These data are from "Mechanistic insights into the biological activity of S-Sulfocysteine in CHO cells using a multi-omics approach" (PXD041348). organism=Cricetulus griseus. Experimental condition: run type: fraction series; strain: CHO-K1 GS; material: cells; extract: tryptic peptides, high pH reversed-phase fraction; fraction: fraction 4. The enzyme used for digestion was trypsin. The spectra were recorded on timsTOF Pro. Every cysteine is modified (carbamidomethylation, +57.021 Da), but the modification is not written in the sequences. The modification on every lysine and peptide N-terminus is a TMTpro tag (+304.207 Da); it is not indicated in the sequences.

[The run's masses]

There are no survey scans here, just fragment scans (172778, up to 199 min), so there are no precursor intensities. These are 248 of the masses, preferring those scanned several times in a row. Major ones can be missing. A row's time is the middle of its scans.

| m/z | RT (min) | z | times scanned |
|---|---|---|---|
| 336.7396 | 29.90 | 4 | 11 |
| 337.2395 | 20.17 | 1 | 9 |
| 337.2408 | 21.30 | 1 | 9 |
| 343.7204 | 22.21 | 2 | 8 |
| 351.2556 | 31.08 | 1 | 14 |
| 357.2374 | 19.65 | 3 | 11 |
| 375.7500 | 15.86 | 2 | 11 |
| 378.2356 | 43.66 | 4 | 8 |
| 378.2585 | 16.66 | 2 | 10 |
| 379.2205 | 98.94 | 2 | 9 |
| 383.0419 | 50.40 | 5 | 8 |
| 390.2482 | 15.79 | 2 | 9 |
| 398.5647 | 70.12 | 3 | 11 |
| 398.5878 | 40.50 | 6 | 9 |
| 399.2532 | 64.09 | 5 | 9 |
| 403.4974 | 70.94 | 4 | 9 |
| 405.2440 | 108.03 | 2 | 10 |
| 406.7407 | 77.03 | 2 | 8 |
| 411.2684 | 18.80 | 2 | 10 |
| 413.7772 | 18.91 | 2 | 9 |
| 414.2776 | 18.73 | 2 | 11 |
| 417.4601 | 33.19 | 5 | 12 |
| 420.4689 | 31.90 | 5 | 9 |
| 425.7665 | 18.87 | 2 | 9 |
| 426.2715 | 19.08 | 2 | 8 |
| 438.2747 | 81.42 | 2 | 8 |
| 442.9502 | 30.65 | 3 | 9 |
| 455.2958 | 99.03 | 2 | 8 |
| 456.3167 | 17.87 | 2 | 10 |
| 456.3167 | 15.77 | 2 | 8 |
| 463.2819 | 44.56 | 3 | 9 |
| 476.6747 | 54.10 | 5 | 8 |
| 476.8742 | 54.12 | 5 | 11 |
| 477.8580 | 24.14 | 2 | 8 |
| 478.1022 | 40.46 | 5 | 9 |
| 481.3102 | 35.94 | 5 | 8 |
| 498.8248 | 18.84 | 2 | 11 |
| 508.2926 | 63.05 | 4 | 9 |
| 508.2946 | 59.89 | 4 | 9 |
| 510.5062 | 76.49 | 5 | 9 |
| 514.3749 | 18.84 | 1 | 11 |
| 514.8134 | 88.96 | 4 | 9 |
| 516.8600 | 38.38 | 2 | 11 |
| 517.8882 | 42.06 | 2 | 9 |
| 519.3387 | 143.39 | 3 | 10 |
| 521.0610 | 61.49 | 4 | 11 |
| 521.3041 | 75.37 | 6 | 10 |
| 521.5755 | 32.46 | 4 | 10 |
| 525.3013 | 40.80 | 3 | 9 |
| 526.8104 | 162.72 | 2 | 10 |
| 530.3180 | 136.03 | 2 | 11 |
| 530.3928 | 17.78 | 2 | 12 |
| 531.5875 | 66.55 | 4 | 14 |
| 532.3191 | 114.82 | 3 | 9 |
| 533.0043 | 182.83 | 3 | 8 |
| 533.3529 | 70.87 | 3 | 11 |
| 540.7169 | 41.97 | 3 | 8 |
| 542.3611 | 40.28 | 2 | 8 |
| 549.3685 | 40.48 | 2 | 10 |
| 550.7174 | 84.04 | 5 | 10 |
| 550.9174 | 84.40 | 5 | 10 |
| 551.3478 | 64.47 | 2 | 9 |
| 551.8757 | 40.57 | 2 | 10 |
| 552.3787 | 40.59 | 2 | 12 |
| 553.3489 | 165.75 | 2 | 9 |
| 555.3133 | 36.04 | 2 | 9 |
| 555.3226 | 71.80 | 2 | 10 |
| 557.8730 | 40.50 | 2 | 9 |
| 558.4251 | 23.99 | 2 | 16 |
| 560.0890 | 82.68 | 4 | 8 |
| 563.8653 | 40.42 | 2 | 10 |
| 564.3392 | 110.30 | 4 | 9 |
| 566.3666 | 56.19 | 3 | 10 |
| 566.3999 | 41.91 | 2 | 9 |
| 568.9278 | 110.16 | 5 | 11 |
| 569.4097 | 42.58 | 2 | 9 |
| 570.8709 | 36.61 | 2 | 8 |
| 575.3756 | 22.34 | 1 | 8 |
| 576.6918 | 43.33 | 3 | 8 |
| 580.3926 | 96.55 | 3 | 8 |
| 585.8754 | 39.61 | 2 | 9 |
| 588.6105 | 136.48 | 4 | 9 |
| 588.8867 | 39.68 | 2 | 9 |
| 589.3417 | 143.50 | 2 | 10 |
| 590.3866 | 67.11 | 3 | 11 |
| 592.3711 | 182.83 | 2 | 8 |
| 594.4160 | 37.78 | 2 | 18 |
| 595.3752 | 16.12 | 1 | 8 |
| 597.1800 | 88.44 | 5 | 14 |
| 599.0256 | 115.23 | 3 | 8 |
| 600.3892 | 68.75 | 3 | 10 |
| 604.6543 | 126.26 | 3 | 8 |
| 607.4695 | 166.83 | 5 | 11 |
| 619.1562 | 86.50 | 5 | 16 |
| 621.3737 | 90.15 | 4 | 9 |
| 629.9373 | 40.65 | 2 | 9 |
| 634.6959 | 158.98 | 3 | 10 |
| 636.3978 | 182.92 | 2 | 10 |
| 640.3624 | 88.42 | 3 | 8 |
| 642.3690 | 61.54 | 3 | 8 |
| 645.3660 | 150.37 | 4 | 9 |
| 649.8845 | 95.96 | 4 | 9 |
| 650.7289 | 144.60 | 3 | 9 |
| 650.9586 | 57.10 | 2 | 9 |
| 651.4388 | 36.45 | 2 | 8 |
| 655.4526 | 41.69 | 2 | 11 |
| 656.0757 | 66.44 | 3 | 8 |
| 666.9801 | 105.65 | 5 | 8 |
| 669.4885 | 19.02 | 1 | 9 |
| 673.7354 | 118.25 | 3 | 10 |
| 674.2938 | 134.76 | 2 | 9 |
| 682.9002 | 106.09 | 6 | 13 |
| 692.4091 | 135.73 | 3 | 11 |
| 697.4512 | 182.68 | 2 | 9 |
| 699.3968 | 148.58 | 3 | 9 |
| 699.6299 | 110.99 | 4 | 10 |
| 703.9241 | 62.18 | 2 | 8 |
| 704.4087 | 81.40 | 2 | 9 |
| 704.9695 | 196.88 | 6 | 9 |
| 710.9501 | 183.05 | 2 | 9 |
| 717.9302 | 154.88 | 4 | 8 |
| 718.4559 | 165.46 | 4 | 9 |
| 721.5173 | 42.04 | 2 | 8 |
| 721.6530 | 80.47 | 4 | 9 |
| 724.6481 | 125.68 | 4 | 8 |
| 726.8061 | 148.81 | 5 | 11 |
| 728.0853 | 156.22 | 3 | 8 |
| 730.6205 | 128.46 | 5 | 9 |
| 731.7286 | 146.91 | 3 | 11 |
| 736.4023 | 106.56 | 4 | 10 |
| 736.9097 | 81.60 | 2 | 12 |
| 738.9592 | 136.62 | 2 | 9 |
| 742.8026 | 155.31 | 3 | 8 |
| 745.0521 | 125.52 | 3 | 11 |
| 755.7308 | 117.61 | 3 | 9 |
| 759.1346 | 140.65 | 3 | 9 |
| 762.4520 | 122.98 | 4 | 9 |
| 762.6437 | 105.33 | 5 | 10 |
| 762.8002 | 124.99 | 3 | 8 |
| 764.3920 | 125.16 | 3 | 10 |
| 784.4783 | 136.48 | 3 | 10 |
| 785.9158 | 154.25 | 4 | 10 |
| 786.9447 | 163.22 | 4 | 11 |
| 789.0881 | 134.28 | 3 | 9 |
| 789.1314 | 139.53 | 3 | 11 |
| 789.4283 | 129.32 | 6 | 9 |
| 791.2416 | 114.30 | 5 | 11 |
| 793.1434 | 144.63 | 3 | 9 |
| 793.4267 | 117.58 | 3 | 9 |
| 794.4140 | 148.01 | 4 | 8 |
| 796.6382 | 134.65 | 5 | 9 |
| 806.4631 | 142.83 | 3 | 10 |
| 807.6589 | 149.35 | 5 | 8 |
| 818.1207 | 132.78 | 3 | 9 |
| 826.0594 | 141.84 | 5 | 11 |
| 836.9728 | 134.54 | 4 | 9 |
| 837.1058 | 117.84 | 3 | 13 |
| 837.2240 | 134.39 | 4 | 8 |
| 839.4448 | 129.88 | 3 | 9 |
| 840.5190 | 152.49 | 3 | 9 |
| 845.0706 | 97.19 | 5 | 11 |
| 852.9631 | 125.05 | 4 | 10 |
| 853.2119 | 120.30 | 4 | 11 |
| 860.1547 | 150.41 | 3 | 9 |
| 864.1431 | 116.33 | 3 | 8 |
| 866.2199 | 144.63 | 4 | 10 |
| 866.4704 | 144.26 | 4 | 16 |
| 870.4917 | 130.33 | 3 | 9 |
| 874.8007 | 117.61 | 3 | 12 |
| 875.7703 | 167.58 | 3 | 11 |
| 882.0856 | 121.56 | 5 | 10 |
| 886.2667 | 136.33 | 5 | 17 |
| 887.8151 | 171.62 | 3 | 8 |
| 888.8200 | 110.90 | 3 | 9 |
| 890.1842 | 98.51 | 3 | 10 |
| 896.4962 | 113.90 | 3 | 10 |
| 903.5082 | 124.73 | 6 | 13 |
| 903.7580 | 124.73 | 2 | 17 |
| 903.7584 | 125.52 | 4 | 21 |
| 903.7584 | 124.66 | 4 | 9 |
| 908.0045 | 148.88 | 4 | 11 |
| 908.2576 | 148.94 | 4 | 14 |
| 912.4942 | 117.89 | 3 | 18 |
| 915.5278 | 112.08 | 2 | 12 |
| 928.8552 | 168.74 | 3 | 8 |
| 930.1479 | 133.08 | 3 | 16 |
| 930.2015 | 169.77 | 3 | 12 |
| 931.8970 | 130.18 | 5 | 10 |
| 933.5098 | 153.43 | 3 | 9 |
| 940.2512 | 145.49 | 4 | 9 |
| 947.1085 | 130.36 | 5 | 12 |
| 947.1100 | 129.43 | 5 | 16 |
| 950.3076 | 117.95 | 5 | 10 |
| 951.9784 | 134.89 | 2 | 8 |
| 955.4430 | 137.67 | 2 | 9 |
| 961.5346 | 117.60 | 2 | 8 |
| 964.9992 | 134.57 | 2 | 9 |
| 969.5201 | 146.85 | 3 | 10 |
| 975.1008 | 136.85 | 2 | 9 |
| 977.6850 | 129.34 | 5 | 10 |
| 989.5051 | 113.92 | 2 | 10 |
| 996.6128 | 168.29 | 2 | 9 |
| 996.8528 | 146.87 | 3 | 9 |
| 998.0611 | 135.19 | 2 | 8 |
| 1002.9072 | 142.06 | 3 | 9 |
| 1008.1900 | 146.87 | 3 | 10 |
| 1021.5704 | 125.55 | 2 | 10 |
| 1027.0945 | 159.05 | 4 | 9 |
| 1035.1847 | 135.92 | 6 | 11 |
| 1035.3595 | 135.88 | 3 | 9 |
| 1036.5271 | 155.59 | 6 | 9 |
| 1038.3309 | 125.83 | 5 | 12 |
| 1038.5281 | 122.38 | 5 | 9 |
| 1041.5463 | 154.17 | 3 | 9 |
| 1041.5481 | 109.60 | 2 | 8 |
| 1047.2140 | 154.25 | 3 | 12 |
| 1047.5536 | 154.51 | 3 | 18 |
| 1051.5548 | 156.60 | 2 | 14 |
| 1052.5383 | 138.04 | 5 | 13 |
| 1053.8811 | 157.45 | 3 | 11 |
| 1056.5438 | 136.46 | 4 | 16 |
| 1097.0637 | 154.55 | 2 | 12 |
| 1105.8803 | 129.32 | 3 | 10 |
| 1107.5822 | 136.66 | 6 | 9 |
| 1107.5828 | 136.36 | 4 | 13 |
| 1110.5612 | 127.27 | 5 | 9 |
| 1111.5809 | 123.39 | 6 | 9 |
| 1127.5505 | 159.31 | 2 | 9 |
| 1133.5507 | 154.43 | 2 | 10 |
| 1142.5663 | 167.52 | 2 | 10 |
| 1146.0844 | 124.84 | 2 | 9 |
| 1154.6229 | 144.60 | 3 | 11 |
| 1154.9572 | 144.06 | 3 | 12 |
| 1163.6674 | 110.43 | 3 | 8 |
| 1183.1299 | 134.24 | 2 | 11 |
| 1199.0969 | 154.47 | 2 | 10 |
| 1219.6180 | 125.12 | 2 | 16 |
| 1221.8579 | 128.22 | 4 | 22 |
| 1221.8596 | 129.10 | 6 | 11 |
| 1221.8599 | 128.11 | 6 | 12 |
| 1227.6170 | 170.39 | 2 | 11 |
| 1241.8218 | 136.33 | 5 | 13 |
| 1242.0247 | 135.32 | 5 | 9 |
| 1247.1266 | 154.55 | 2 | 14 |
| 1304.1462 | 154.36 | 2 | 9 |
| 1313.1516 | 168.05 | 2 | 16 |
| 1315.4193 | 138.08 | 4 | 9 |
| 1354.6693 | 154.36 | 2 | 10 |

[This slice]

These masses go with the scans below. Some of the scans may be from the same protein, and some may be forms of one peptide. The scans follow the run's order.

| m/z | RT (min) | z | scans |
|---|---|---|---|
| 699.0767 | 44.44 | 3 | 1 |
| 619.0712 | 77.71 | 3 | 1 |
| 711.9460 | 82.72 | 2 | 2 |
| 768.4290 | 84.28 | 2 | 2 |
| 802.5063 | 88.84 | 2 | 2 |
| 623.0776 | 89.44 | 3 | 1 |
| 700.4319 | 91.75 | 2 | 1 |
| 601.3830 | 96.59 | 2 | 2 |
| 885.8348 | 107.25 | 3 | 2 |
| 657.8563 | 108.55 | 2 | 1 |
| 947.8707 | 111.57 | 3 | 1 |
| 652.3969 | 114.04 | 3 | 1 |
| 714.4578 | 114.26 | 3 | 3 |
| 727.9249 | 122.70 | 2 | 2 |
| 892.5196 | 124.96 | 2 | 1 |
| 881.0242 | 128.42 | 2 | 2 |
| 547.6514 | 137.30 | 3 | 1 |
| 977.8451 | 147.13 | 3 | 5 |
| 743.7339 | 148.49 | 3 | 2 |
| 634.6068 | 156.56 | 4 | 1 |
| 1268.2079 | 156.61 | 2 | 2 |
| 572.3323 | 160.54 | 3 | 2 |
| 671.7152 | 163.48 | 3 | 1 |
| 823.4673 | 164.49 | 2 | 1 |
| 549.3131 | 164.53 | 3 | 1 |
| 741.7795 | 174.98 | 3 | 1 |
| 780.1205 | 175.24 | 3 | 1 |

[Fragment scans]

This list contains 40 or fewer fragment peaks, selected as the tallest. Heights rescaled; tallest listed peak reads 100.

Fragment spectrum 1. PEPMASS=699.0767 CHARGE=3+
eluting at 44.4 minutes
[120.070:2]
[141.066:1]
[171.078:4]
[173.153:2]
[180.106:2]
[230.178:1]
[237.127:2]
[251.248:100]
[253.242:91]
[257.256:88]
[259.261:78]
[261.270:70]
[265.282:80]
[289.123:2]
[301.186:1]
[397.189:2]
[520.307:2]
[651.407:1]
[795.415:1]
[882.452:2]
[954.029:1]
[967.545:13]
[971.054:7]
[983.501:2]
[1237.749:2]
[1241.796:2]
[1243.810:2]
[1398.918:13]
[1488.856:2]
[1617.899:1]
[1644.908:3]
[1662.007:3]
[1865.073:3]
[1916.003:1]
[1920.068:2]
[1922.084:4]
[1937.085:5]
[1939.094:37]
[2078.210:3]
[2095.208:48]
Peak annotations: 520.307 b2 +SQ | 795.415 b5 +SST | 882.452 b6 +S | 983.501 b7 +T | 1644.908 b11
Putative IDs:
* SQSSTSTAGTKK - 90%

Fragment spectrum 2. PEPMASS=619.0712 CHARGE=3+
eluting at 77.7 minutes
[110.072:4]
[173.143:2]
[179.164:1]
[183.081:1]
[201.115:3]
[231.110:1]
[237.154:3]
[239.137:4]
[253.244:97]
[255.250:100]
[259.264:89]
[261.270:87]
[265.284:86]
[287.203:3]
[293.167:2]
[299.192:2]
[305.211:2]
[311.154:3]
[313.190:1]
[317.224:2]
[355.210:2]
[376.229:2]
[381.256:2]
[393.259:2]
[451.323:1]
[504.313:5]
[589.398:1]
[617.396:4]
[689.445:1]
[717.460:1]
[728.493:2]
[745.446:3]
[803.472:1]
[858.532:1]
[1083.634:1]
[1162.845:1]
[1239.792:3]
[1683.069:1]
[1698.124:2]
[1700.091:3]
Peak annotations: 451.323 y1 +K | 504.313 b2 +AQ | 617.396 b3 +I | 745.446 b4 +Q | 858.532 b5 +L | 589.398 a3 | 717.460 a4
Putative IDs:
* AQIQLNKK - 90%

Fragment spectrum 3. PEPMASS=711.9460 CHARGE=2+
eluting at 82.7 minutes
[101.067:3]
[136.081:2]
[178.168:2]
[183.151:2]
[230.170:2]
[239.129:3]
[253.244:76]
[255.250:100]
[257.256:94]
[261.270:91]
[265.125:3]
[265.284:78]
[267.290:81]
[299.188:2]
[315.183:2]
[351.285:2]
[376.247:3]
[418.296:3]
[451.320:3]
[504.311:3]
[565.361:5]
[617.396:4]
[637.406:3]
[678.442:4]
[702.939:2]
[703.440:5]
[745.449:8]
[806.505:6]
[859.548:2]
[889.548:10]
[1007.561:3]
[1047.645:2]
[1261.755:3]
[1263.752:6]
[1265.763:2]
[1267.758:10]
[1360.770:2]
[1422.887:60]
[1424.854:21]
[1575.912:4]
Compared with scan 2, the neutral mass is about 432.31 Da lighter. Recurring here: that scan's b2, b3, b4 and y1.
Peak annotations: 451.320 y1 +K | 565.361 y2 +N | 678.442 y3 +L | 806.505 y4 +Q | 1047.645 y6 +QI | 376.247 b1 +A | 504.311 b2 +Q | 617.396 b3 +I | 745.449 b4 +Q | 702.939 precursor-H2O++ | 703.440 precursor-NH3++ | 1422.887 precursor
Putative IDs:
* AQIQLNK - 90%

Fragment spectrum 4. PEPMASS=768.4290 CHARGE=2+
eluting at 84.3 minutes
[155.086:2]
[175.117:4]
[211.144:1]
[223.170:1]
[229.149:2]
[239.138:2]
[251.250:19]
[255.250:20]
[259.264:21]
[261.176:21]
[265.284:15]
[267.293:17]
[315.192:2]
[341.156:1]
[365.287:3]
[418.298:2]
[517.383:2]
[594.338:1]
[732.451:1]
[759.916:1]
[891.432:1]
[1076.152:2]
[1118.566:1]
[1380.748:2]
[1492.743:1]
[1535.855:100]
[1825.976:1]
Peak annotations: 175.117 y1 +R | 891.432 y8 | 1118.566 y10 +VQ | 418.298 b1 +L | 732.451 b4 +VQS | 759.916 precursor-NH3++ | 1535.855 precursor
Putative IDs:
* LVQSGPLTTCR - 90%

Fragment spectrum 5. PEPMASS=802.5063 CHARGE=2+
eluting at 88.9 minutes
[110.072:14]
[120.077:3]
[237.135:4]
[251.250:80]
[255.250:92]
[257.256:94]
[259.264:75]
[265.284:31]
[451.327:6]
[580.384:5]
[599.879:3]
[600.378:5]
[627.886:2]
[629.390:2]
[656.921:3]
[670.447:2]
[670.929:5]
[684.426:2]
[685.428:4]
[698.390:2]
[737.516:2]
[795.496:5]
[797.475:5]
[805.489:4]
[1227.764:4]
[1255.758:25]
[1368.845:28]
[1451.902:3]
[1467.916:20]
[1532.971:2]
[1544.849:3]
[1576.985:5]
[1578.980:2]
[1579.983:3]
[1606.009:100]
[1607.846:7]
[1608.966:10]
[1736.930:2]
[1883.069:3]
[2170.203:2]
Peak annotations: no ion series assigned
Putative IDs: not identified

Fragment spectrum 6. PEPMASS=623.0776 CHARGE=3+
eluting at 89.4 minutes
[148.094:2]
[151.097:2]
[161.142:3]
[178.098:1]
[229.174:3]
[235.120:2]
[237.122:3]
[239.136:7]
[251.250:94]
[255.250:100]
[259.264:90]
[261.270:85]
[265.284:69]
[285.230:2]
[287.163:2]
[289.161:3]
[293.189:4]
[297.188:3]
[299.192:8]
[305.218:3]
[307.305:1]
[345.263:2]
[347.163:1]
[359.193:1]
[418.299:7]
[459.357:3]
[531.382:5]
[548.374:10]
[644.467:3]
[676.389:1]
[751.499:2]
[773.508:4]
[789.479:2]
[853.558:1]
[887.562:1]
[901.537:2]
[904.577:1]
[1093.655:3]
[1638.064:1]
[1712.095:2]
Peak annotations: 548.374 y2 +PK | 418.299 b1 +I | 531.382 b2 +I | 644.467 b3 +I | 773.508 b4 +E | 887.562 b5 +N
Putative IDs:
* IIIENKPK - 90%

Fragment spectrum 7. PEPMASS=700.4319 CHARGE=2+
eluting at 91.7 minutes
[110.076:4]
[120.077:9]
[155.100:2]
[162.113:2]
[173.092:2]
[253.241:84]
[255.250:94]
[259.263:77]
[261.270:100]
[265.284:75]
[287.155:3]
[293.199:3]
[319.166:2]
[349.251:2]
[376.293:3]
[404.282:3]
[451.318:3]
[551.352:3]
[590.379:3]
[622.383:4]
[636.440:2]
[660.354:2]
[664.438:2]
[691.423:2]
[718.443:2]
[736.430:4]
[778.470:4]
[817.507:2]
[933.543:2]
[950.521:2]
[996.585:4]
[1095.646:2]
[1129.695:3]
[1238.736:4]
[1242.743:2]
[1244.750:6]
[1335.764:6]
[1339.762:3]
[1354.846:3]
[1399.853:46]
Peak annotations: 451.318 y1 +K | 622.383 y3 +GN | 736.430 y4 +N | 996.585 y6 +FL | 404.282 b1 +V | 551.352 b2 +F | 664.438 b3 +L | 778.470 b4 +N | 376.293 a1 | 636.440 a3 | 691.423 precursor-H2O++ | 1399.853 precursor
Putative IDs:
* VFLNGNK - 90%

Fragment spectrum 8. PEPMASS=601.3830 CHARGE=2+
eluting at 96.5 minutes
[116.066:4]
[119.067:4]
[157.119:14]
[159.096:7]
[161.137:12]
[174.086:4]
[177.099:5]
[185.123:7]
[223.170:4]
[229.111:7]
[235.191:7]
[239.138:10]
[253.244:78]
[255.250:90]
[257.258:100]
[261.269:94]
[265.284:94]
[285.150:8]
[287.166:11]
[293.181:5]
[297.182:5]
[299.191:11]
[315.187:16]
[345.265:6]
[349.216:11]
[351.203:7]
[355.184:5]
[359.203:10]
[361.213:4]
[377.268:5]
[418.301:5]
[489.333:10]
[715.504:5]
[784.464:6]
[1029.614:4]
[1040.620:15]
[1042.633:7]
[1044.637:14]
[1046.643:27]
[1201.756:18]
Peak annotations: 359.203 y3 +PSR | 784.464 y7 | 418.301 b1 +L | 489.333 b2 +A | 715.504 b4 +LI | 1201.756 precursor
Putative IDs:
* LALIQPSR - 90%

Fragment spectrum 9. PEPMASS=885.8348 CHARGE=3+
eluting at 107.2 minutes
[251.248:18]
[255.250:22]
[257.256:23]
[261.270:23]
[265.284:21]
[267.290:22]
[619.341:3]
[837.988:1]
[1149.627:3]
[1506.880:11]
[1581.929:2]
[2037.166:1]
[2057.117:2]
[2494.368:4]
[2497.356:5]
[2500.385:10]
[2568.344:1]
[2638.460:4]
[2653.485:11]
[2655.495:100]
Peak annotations: 1149.627 y7 | 1581.929 y8 +K | 2037.166 y13 | 619.341 b3 +ANE | 1506.880 b9 | 837.988 b11++ +PA | 2655.495 precursor
Putative IDs:
* ANEPSSALKPAGYYFK - 90%

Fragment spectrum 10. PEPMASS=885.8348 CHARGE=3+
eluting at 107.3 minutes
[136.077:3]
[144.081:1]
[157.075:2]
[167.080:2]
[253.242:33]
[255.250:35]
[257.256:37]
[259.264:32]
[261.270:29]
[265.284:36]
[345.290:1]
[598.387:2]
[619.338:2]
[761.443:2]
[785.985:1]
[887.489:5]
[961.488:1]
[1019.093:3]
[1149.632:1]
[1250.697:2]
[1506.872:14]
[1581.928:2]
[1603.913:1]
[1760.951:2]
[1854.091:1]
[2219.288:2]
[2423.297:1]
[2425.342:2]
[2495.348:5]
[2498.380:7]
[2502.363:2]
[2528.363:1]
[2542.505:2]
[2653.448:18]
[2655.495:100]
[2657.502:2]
The same precursor as scan 9 and at about the same time. Recurring here: scan 9's b3, b9, y7 and y8.
Peak annotations: 598.387 y2 +FK | 761.443 y3 +Y | 1149.632 y7 | 1581.928 y8 +K | 1019.093 y13++ | 619.338 b3 +ANE | 961.488 b7 | 1506.872 b9 +LK | 1603.913 b10 +P | 2655.495 precursor | 136.077 Y immonium
Putative IDs:
* ANEPSSALKPAGYYFK - 90%

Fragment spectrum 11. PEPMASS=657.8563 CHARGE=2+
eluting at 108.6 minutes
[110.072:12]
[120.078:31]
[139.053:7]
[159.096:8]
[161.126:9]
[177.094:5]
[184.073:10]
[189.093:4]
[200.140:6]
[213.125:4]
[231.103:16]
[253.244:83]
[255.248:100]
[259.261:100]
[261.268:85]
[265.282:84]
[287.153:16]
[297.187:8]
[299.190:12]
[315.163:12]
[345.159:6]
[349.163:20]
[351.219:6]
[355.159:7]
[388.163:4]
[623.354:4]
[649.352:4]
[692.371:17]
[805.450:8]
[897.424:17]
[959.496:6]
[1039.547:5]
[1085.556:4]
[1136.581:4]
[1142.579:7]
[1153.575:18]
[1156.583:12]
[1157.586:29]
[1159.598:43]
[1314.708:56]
Peak annotations: 623.354 y5 | 897.424 y7 +CN | 692.371 b3 +LCN | 805.450 b4 +I | 1039.547 b6 +FS | 649.352 precursor-NH3++ | 1314.708 precursor | 120.078 F immonium
Putative IDs:
* LCNIFSTR - 90%

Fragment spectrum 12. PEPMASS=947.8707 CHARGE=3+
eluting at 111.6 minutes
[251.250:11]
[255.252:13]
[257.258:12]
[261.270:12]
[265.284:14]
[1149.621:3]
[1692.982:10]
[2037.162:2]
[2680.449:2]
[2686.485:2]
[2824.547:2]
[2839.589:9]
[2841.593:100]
Against scan 9, this peptide measures about 186.11 Da heavier. Recurring here: that scan's y7 and y13. Shifted by that mass: scan 9's b9 to 1692.982 (b11 here).
Peak annotations: 1149.621 y7 | 2037.162 y13 | 1692.982 b11 | 2841.593 precursor
Putative IDs:
* SVANEPSSALKPAGYYFK - 60%
* none of these - 40%

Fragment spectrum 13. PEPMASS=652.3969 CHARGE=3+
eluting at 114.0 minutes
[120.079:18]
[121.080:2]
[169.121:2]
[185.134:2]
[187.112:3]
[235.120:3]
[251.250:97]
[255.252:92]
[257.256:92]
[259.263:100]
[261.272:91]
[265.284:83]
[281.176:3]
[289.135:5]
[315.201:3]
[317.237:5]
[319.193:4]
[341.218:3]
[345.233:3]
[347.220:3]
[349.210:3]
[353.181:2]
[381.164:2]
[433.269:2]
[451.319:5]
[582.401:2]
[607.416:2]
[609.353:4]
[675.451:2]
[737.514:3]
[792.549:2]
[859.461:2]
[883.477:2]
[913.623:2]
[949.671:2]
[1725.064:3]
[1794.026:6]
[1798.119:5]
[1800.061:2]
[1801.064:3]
Peak annotations: 451.319 y1 +K | 859.461 y4 +TCF | 737.514 b1 +K | 949.671 b3 +VL | 120.079 F immonium
Putative IDs:
* KVLFTCFK - 90%

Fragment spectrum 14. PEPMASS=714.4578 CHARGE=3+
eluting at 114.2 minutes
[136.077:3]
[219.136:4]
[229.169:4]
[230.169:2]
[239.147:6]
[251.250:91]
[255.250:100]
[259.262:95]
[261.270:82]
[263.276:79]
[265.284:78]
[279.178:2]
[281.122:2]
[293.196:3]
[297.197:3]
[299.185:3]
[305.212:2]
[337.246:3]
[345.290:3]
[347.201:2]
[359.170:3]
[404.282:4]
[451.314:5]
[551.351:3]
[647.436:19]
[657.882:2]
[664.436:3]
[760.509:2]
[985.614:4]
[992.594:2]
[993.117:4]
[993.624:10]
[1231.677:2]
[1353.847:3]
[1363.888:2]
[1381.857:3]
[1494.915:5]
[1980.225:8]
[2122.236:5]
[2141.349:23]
Relative to scan 7, the neutral mass is about 741.50 Da heavier. Recurring here: scan 7's b1, b2, b3 and y1. Moved by the same mass: scan 7's y3 to 1363.888 (y7 here).
Peak annotations: 451.314 y1 +K | 647.436 y3 +PV | 1363.888 y7 | 404.282 b1 +V | 551.351 b2 +F | 664.436 b3 +L | 1381.857 b7 | 1494.915 b8 +L | 1353.847 a7 | 2141.349 precursor | 305.212 tag ion
Putative IDs:
* VFLNGNKLPVK - 90%

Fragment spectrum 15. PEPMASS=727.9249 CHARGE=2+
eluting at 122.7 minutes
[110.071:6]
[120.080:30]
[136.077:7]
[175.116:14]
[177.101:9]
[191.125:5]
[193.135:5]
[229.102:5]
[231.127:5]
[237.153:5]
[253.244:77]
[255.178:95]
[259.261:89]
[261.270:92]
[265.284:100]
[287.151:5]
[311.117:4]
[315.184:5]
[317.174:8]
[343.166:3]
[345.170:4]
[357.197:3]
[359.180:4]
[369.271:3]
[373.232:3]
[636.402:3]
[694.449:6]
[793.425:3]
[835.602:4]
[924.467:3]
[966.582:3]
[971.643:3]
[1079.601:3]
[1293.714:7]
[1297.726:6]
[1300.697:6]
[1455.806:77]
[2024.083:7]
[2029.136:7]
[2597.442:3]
Peak annotations: 175.116 y1 +R | 1079.601 y10 | 636.402 b3 +AFI | 120.080 F immonium
Putative IDs:
* AFIGFGGNVIR - 45%
* none of these - 55%

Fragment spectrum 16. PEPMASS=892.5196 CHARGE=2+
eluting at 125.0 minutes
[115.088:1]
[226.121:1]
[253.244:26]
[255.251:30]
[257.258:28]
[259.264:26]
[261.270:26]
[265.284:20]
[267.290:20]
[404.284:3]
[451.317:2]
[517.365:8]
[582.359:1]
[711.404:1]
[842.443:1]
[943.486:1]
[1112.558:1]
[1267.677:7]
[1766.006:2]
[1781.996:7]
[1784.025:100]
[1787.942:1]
Peak annotations: 451.317 y1 +K | 582.359 y2 +M | 711.404 y3 +E | 842.443 y4 +M | 943.486 y5 +T | 1267.677 y8 +PQV | 404.284 b1 +V | 517.365 b2 +I | 1784.025 precursor
Putative IDs:
* VIPQVTMEMK - 90%

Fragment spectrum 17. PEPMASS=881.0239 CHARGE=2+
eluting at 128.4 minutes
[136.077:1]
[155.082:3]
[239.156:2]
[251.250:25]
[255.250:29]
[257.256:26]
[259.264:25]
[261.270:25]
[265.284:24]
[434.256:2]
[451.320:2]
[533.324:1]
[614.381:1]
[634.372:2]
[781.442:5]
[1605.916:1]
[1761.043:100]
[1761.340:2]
Peak annotations: 451.320 y1 +K | 614.381 y2 +Y | 434.256 b1 +E | 533.324 b2 +V | 634.372 b3 +T | 781.442 b4 +F | 1761.043 precursor | 136.077 Y immonium
Putative IDs:
* EVTFVPGLYK - 90%

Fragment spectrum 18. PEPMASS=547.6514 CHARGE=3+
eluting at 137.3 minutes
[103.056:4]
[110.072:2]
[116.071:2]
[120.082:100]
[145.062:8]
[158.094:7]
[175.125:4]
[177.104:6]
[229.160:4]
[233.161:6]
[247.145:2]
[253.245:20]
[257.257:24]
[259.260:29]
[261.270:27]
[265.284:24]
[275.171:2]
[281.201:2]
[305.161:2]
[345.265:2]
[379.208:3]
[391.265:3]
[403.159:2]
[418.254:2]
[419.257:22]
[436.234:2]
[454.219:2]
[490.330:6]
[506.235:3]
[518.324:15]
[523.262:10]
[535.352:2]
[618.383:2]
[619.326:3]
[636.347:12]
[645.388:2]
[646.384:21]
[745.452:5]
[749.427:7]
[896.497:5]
Peak annotations: 379.208 y3 +GFR | 436.234 y4 +G | 523.262 y5 +S | 636.347 y6 +I | 749.427 y7 +L | 896.497 y8 +F | 419.257 b1 +N | 518.324 b2 +V | 646.384 b3 +Q | 745.452 b4 +V | 158.094 y1-NH3 | 305.161 y2-NH3 | 506.235 y5-NH3 | 391.265 a1 | 490.330 a2 | 618.383 a3 | 145.062 int. SG | 247.145 int. VF | 120.082 F immonium
Putative IDs:
* NVQVFLISGGFR - 99%

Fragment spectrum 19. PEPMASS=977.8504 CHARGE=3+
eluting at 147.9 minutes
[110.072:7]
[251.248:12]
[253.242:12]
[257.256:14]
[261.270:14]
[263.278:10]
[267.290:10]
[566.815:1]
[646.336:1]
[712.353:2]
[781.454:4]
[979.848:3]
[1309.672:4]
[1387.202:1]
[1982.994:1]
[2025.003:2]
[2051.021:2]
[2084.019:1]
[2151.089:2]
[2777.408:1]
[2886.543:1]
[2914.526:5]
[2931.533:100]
Peak annotations: 781.454 y4 | 566.815 y7++ +DHV | 1309.672 b9 | 2151.089 b16 | 2931.533 precursor | 110.072 H immonium
Putative IDs:
* LQTSLTCNSMVLFDHVGCLK - 60%
* none of these - 40%

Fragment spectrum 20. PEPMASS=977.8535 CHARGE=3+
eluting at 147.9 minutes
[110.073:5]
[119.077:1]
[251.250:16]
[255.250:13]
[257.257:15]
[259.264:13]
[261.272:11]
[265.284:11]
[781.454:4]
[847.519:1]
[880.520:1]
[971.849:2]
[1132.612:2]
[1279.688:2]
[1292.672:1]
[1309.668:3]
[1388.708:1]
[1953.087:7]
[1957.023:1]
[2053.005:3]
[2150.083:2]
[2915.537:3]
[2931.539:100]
Peak annotations: 781.454 y4 | 880.520 y5 +V | 1132.612 y7 +DH | 1279.688 y8 +F | 847.519 b5 | 1309.668 b9 | 971.849 precursor-H2O+++ | 2931.539 precursor | 110.073 H immonium
Putative IDs:
* LQTSLTCNSMVLFDHVGCLK - 90%

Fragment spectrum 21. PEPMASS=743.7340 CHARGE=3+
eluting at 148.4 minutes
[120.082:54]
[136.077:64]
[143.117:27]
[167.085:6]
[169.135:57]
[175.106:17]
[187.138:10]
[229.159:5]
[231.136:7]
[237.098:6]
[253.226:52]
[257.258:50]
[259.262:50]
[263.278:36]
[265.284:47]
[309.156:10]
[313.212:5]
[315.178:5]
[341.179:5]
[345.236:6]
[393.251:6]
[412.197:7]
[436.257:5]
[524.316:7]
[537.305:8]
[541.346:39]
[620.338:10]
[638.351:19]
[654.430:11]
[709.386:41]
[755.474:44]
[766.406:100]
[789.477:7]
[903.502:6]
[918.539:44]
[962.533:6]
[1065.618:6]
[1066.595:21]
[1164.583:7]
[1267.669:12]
Peak annotations: 541.346 y5 | 654.430 y6 +L | 755.474 y7 +T | 918.539 y8 +Y | 1065.618 y9 +F | 1267.669 y11 +SD | 436.257 b1 +M | 537.305 b2 +T | 638.351 b3 +T | 709.386 b4 +A | 766.406 b5 +G | 962.533 b7 +PV | 1164.583 b9 +SD | 524.316 y5-NH3 | 620.338 b3-H2O | 120.082 F immonium | 136.077 Y immonium
Putative IDs:
* MTTAGPVSDFYTLPVGIR - 99%

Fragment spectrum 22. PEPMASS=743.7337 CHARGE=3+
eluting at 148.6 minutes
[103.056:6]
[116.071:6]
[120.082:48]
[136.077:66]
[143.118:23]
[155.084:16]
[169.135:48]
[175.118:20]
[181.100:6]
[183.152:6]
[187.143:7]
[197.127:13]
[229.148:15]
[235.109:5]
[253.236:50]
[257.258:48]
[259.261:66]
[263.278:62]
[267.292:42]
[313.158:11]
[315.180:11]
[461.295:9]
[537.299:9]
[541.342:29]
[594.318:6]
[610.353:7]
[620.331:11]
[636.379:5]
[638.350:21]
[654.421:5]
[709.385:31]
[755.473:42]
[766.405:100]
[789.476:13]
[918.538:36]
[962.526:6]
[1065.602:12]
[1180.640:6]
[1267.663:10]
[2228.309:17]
The same precursor as scan 21 and at about the same time. The peaks in common include that scan's b5, b7, y5, y6, y7, y8, y9 and y11.
Peak annotations: 175.118 y1 +R | 541.342 y5 | 654.421 y6 +L | 755.473 y7 +T | 918.538 y8 +Y | 1065.602 y9 +F | 1180.640 y10 +D | 1267.663 y11 +S | 537.299 b2 +MT | 638.350 b3 +T | 709.385 b4 +A | 766.405 b5 +G | 962.526 b7 +PV | 620.331 b3-H2O | 610.353 a3 | 197.127 int. PV | 120.082 F immonium | 136.077 Y immonium
Putative IDs:
* MTTAGPVSDFYTLPVGIR - 99%

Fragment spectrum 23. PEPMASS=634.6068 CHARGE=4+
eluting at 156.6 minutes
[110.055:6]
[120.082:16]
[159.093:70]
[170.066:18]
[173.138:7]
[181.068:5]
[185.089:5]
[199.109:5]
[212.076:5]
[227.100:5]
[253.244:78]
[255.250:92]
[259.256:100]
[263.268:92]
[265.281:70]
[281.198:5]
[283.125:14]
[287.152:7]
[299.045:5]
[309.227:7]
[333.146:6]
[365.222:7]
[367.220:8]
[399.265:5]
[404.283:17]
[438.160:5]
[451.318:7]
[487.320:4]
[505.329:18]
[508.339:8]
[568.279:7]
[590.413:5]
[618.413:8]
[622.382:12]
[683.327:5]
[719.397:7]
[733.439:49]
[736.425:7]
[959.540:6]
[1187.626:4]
Peak annotations: 451.318 y1 +K | 508.339 y2 +G | 622.382 y3 +N | 736.425 y4 +N | 404.283 b1 +V | 505.329 b2 +T | 618.413 b3 +I | 733.439 b4 +D | 959.540 b6 +PE | 1187.626 b8 +NN | 719.397 y4-NH3 | 487.320 b2-H2O | 590.413 a3 | 159.093 W immonium
Putative IDs:
* VTIDPENNLISIWNNGK - 99%

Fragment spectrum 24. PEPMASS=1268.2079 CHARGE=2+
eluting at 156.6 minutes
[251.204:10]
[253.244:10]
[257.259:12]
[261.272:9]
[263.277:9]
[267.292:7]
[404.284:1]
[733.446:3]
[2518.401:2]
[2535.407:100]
Peak annotations: 404.284 b1 +V | 733.446 b4 +TID | 2535.407 precursor
Putative IDs:
* VTIDPENNLISIWNNGK - 60%
* none of these - 40%

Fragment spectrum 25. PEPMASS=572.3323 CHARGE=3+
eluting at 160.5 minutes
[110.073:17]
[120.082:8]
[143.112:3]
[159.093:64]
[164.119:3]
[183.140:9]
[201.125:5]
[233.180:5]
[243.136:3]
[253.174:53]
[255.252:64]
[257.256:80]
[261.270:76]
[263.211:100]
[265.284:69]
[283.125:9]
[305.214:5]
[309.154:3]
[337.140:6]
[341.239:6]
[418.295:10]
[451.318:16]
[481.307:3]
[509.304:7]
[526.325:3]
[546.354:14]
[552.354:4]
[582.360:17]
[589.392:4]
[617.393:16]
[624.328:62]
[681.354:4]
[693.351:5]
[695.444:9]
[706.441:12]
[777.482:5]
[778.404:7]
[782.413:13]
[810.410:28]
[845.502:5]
Peak annotations: 451.318 y1 +K | 582.360 y2 +M | 695.444 y3 +L | 509.304 b2 +GF | 624.328 b3 +D | 810.410 b4 +W | 481.307 a2 | 782.413 a4 | 120.082 F immonium | 159.093 W immonium | 305.214 tag ion
Putative IDs:
* GFDWPLLMK - 99%
Further peaks fit a co-eluting peptide: LQAVEVVITHLAPGTK (4+), giving 546.354 b2 | 617.393 b3 | 706.441 y4 | 777.482 y5 | 845.502 b5

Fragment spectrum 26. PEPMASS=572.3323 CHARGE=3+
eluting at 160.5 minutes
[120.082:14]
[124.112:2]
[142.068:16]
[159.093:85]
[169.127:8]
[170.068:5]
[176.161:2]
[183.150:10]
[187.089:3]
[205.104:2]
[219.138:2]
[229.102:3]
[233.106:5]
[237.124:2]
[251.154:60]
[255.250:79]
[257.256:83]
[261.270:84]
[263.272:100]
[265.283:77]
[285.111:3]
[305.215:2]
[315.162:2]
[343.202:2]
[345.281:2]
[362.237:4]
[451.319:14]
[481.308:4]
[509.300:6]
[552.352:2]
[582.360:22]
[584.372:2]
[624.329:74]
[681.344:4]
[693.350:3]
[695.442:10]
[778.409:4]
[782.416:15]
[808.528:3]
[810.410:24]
The same precursor as scan 25 and at about the same time. Recurring here: scan 25's b2, b3, b4, y1, y2 and y3.
Peak annotations: 451.319 y1 +K | 582.360 y2 +M | 695.442 y3 +L | 808.528 y4 +L | 362.237 b1 +G | 509.300 b2 +F | 624.329 b3 +D | 810.410 b4 +W | 481.308 a2 | 782.416 a4 | 120.082 F immonium | 159.093 W immonium | 305.215 tag ion
Putative IDs:
* GFDWPLLMK - 99%

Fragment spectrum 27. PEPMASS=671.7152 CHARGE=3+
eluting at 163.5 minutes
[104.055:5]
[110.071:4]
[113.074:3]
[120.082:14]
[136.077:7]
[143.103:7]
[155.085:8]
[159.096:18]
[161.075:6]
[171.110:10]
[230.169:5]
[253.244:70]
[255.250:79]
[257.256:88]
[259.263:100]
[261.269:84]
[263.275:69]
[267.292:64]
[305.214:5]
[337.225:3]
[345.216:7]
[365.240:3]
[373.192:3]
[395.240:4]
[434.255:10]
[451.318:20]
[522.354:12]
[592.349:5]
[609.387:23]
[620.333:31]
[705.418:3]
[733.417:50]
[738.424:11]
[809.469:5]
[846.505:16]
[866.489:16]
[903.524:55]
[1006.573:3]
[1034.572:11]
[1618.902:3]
Peak annotations: 451.318 y1 +K | 522.354 y2 +A | 609.387 y3 +S | 738.424 y4 +E | 809.469 y5 +A | 866.489 y6 +G | 434.255 b1 +E | 620.333 b2 +W | 733.417 b3 +L | 846.505 b4 +L | 903.524 b5 +G | 1034.572 b6 +M | 705.418 a3 | 1006.573 a6 | 373.192 int. MLGA | 104.055 M immonium | 305.214 tag ion
Putative IDs:
* EWLLGMLGAESAK - 99%

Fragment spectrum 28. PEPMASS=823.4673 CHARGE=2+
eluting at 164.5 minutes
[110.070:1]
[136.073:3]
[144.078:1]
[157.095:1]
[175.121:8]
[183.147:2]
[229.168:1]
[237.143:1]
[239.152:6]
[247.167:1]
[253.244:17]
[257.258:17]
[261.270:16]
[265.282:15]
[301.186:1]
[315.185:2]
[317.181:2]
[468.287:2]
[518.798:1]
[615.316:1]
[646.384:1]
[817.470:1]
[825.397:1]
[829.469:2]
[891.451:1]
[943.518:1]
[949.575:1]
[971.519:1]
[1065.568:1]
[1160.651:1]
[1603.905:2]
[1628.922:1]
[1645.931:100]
Peak annotations: 175.121 y1 +R | 817.470 y7 | 1065.568 y9 +FT | 468.287 b1 +Y | 829.469 b4 +IFT | 1160.651 b7 +MLS | 136.073 Y immonium
Putative IDs:
* YIFTMLSPLTR - 90%

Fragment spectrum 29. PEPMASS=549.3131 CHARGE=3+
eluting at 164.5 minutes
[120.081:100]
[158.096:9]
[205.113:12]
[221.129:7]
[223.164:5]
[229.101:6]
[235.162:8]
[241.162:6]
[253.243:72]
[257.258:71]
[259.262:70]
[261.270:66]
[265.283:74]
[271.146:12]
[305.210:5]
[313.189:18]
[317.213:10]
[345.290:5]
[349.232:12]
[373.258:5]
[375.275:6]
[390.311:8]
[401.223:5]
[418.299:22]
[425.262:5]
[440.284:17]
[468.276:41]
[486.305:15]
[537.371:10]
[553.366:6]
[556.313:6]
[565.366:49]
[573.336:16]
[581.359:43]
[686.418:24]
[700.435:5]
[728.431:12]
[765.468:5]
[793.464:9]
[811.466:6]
Peak annotations: 486.305 y4 | 573.336 y5 +S | 686.418 y6 +L | 468.276 b1 +Y | 581.359 b2 +I | 728.431 b3 +F | 556.313 y5-NH3 | 811.466 b4-H2O | 440.284 a1 | 553.366 a2 | 700.435 a3 | 120.081 F immonium
Putative IDs:
* YIFTMLSPLTR - 99%

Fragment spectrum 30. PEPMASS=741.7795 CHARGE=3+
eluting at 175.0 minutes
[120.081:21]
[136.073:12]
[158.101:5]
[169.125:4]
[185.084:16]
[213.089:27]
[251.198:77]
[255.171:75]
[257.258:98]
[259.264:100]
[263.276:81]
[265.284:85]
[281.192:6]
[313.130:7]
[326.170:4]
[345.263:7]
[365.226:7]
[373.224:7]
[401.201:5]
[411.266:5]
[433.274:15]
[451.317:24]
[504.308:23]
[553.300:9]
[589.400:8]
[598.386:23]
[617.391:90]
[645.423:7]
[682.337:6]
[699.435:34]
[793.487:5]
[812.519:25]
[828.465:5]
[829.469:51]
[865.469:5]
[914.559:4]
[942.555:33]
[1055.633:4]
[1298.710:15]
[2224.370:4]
Peak annotations: 451.317 y1 +K | 598.386 y2 +F | 699.435 y3 +T | 812.519 y4 +L | 433.274 b1 +Q | 504.308 b2 +A | 617.391 b3 +I | 829.469 b5 +PD | 942.555 b6 +I | 1055.633 b7 +I | 1298.710 b9 +NE | 589.400 a3 | 914.559 a6 | 326.170 int. IPD | 553.300 int. PDIIN | 682.337 int. PDIINE | 120.081 F immonium
Putative IDs:
* QAIPDIINEILTFK - 99%

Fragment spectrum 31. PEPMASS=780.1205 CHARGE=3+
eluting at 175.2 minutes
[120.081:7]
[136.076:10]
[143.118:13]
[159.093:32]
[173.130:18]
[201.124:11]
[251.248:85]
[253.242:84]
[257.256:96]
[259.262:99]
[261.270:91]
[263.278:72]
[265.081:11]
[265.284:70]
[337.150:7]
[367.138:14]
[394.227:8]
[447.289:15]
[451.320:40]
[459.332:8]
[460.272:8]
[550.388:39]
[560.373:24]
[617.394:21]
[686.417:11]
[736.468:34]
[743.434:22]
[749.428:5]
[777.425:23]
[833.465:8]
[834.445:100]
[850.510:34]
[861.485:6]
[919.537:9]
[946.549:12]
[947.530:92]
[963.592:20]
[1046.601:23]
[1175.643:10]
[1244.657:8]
Peak annotations: 451.320 y1 +K | 550.388 y2 +V | 736.468 y3 +W | 850.510 y4 +N | 963.592 y5 +L | 861.485 y12++ | 447.289 b2 +AA | 560.373 b3 +I | 617.394 b4 +G | 777.425 b5 +C | 834.445 b6 +G | 947.530 b7 +I | 1046.601 b8 +V | 1175.643 b9 +E | 1244.657 b10-H2O | 749.428 a5 | 919.537 a7 | 173.130 int. SI-CO | 201.124 int. SI | 159.093 W immonium
Putative IDs:
* AAIGCGIVESILNWVK - 99%

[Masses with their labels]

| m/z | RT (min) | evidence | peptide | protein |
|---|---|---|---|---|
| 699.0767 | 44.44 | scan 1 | SQSSTSTAGTKK | TOP2A |
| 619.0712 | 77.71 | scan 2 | AQIQLNKK | TOP2A |
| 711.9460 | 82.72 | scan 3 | AQIQLNK | TOP2A |
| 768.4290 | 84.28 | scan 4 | LVQSGPLTTCR | Gusb |
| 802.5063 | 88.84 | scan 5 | unknown | - |
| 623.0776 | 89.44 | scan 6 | IIIENKPK | TOP2A |
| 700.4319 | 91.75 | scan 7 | VFLNGNK | TOP2A |
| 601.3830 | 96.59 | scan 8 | LALIQPSR | Phosphoserine phosphatase (G3I2M2) |
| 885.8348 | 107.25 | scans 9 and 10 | ANEPSSALKPAGYYFK | Gusb |
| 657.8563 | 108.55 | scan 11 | LCNIFSTR | TOP2A |
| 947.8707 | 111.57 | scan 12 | SVANEPSSALKPAGYYFK (uncertain) | Gusb, if the peptide is right |
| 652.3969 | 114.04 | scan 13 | KVLFTCFK | TOP2A |
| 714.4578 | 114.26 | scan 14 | VFLNGNKLPVK | TOP2A |
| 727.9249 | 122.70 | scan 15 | AFIGFGGNVIR (only a guess) | Phosphoserine phosphatase (G3I2M2), if the peptide is right |
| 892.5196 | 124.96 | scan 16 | VIPQVTMEMK | TOP2A |
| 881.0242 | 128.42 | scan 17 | EVTFVPGLYK | TOP2A |
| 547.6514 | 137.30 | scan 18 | NVQVFLISGGFR | Phosphoserine phosphatase (G3I2M2) |
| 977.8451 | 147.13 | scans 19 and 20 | LQTSLTCNSMVLFDHVGCLK | TOP2A |
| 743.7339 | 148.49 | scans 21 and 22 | MTTAGPVSDFYTLPVGIR | Gusb |
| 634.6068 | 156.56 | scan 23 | VTIDPENNLISIWNNGK | TOP2A |
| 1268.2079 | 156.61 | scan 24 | VTIDPENNLISIWNNGK (uncertain) | TOP2A, if the peptide is right |
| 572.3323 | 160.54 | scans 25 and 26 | GFDWPLLMK | Gusb |
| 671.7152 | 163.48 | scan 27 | EWLLGMLGAESAK | TOP2A |
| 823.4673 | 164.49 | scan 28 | YIFTMLSPLTR | TOP2A |
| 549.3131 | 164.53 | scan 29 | YIFTMLSPLTR | TOP2A |
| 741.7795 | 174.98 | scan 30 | QAIPDIINEILTFK | Mitogen-activated protein kinase kinase kinase 4 (G3HGQ5) |
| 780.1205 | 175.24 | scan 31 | AAIGCGIVESILNWVK | TOP2A |

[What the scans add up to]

- Scans 1, 2, 3, 6, 7, 11, 13, 14, 16, 17, 20, 23, 27, 28, 29 and 31: 15 peptides of DNA topoisomerase 2-alpha (TOP2A, P41515). These scans cover residues 73-82, 106-122, 168-175, 254-264, 400-415, 418-425, 727-734, 804-814, 990-1009, 1034-1046, 1062-1069, 1214-1223 and 1418-1429 of its 1526 residues. Scans 19 and 24 may belong here too.
- Scans 4, 9, 10, 21, 22, 25 and 26: 4 peptides of Beta-glucuronidase (Gusb, A0A9J7G0H5). These scans cover residues 172-182, 322-339, 372-380 and 461-476 of its 676 residues. Scan 12 may belong here too.
- Scans 8 and 18: 2 peptides of Phosphoserine phosphatase (I79_017662, G3I2M2). These scans cover residues 91-98 and 127-138 of its 250 residues. Scan 15 may belong here too.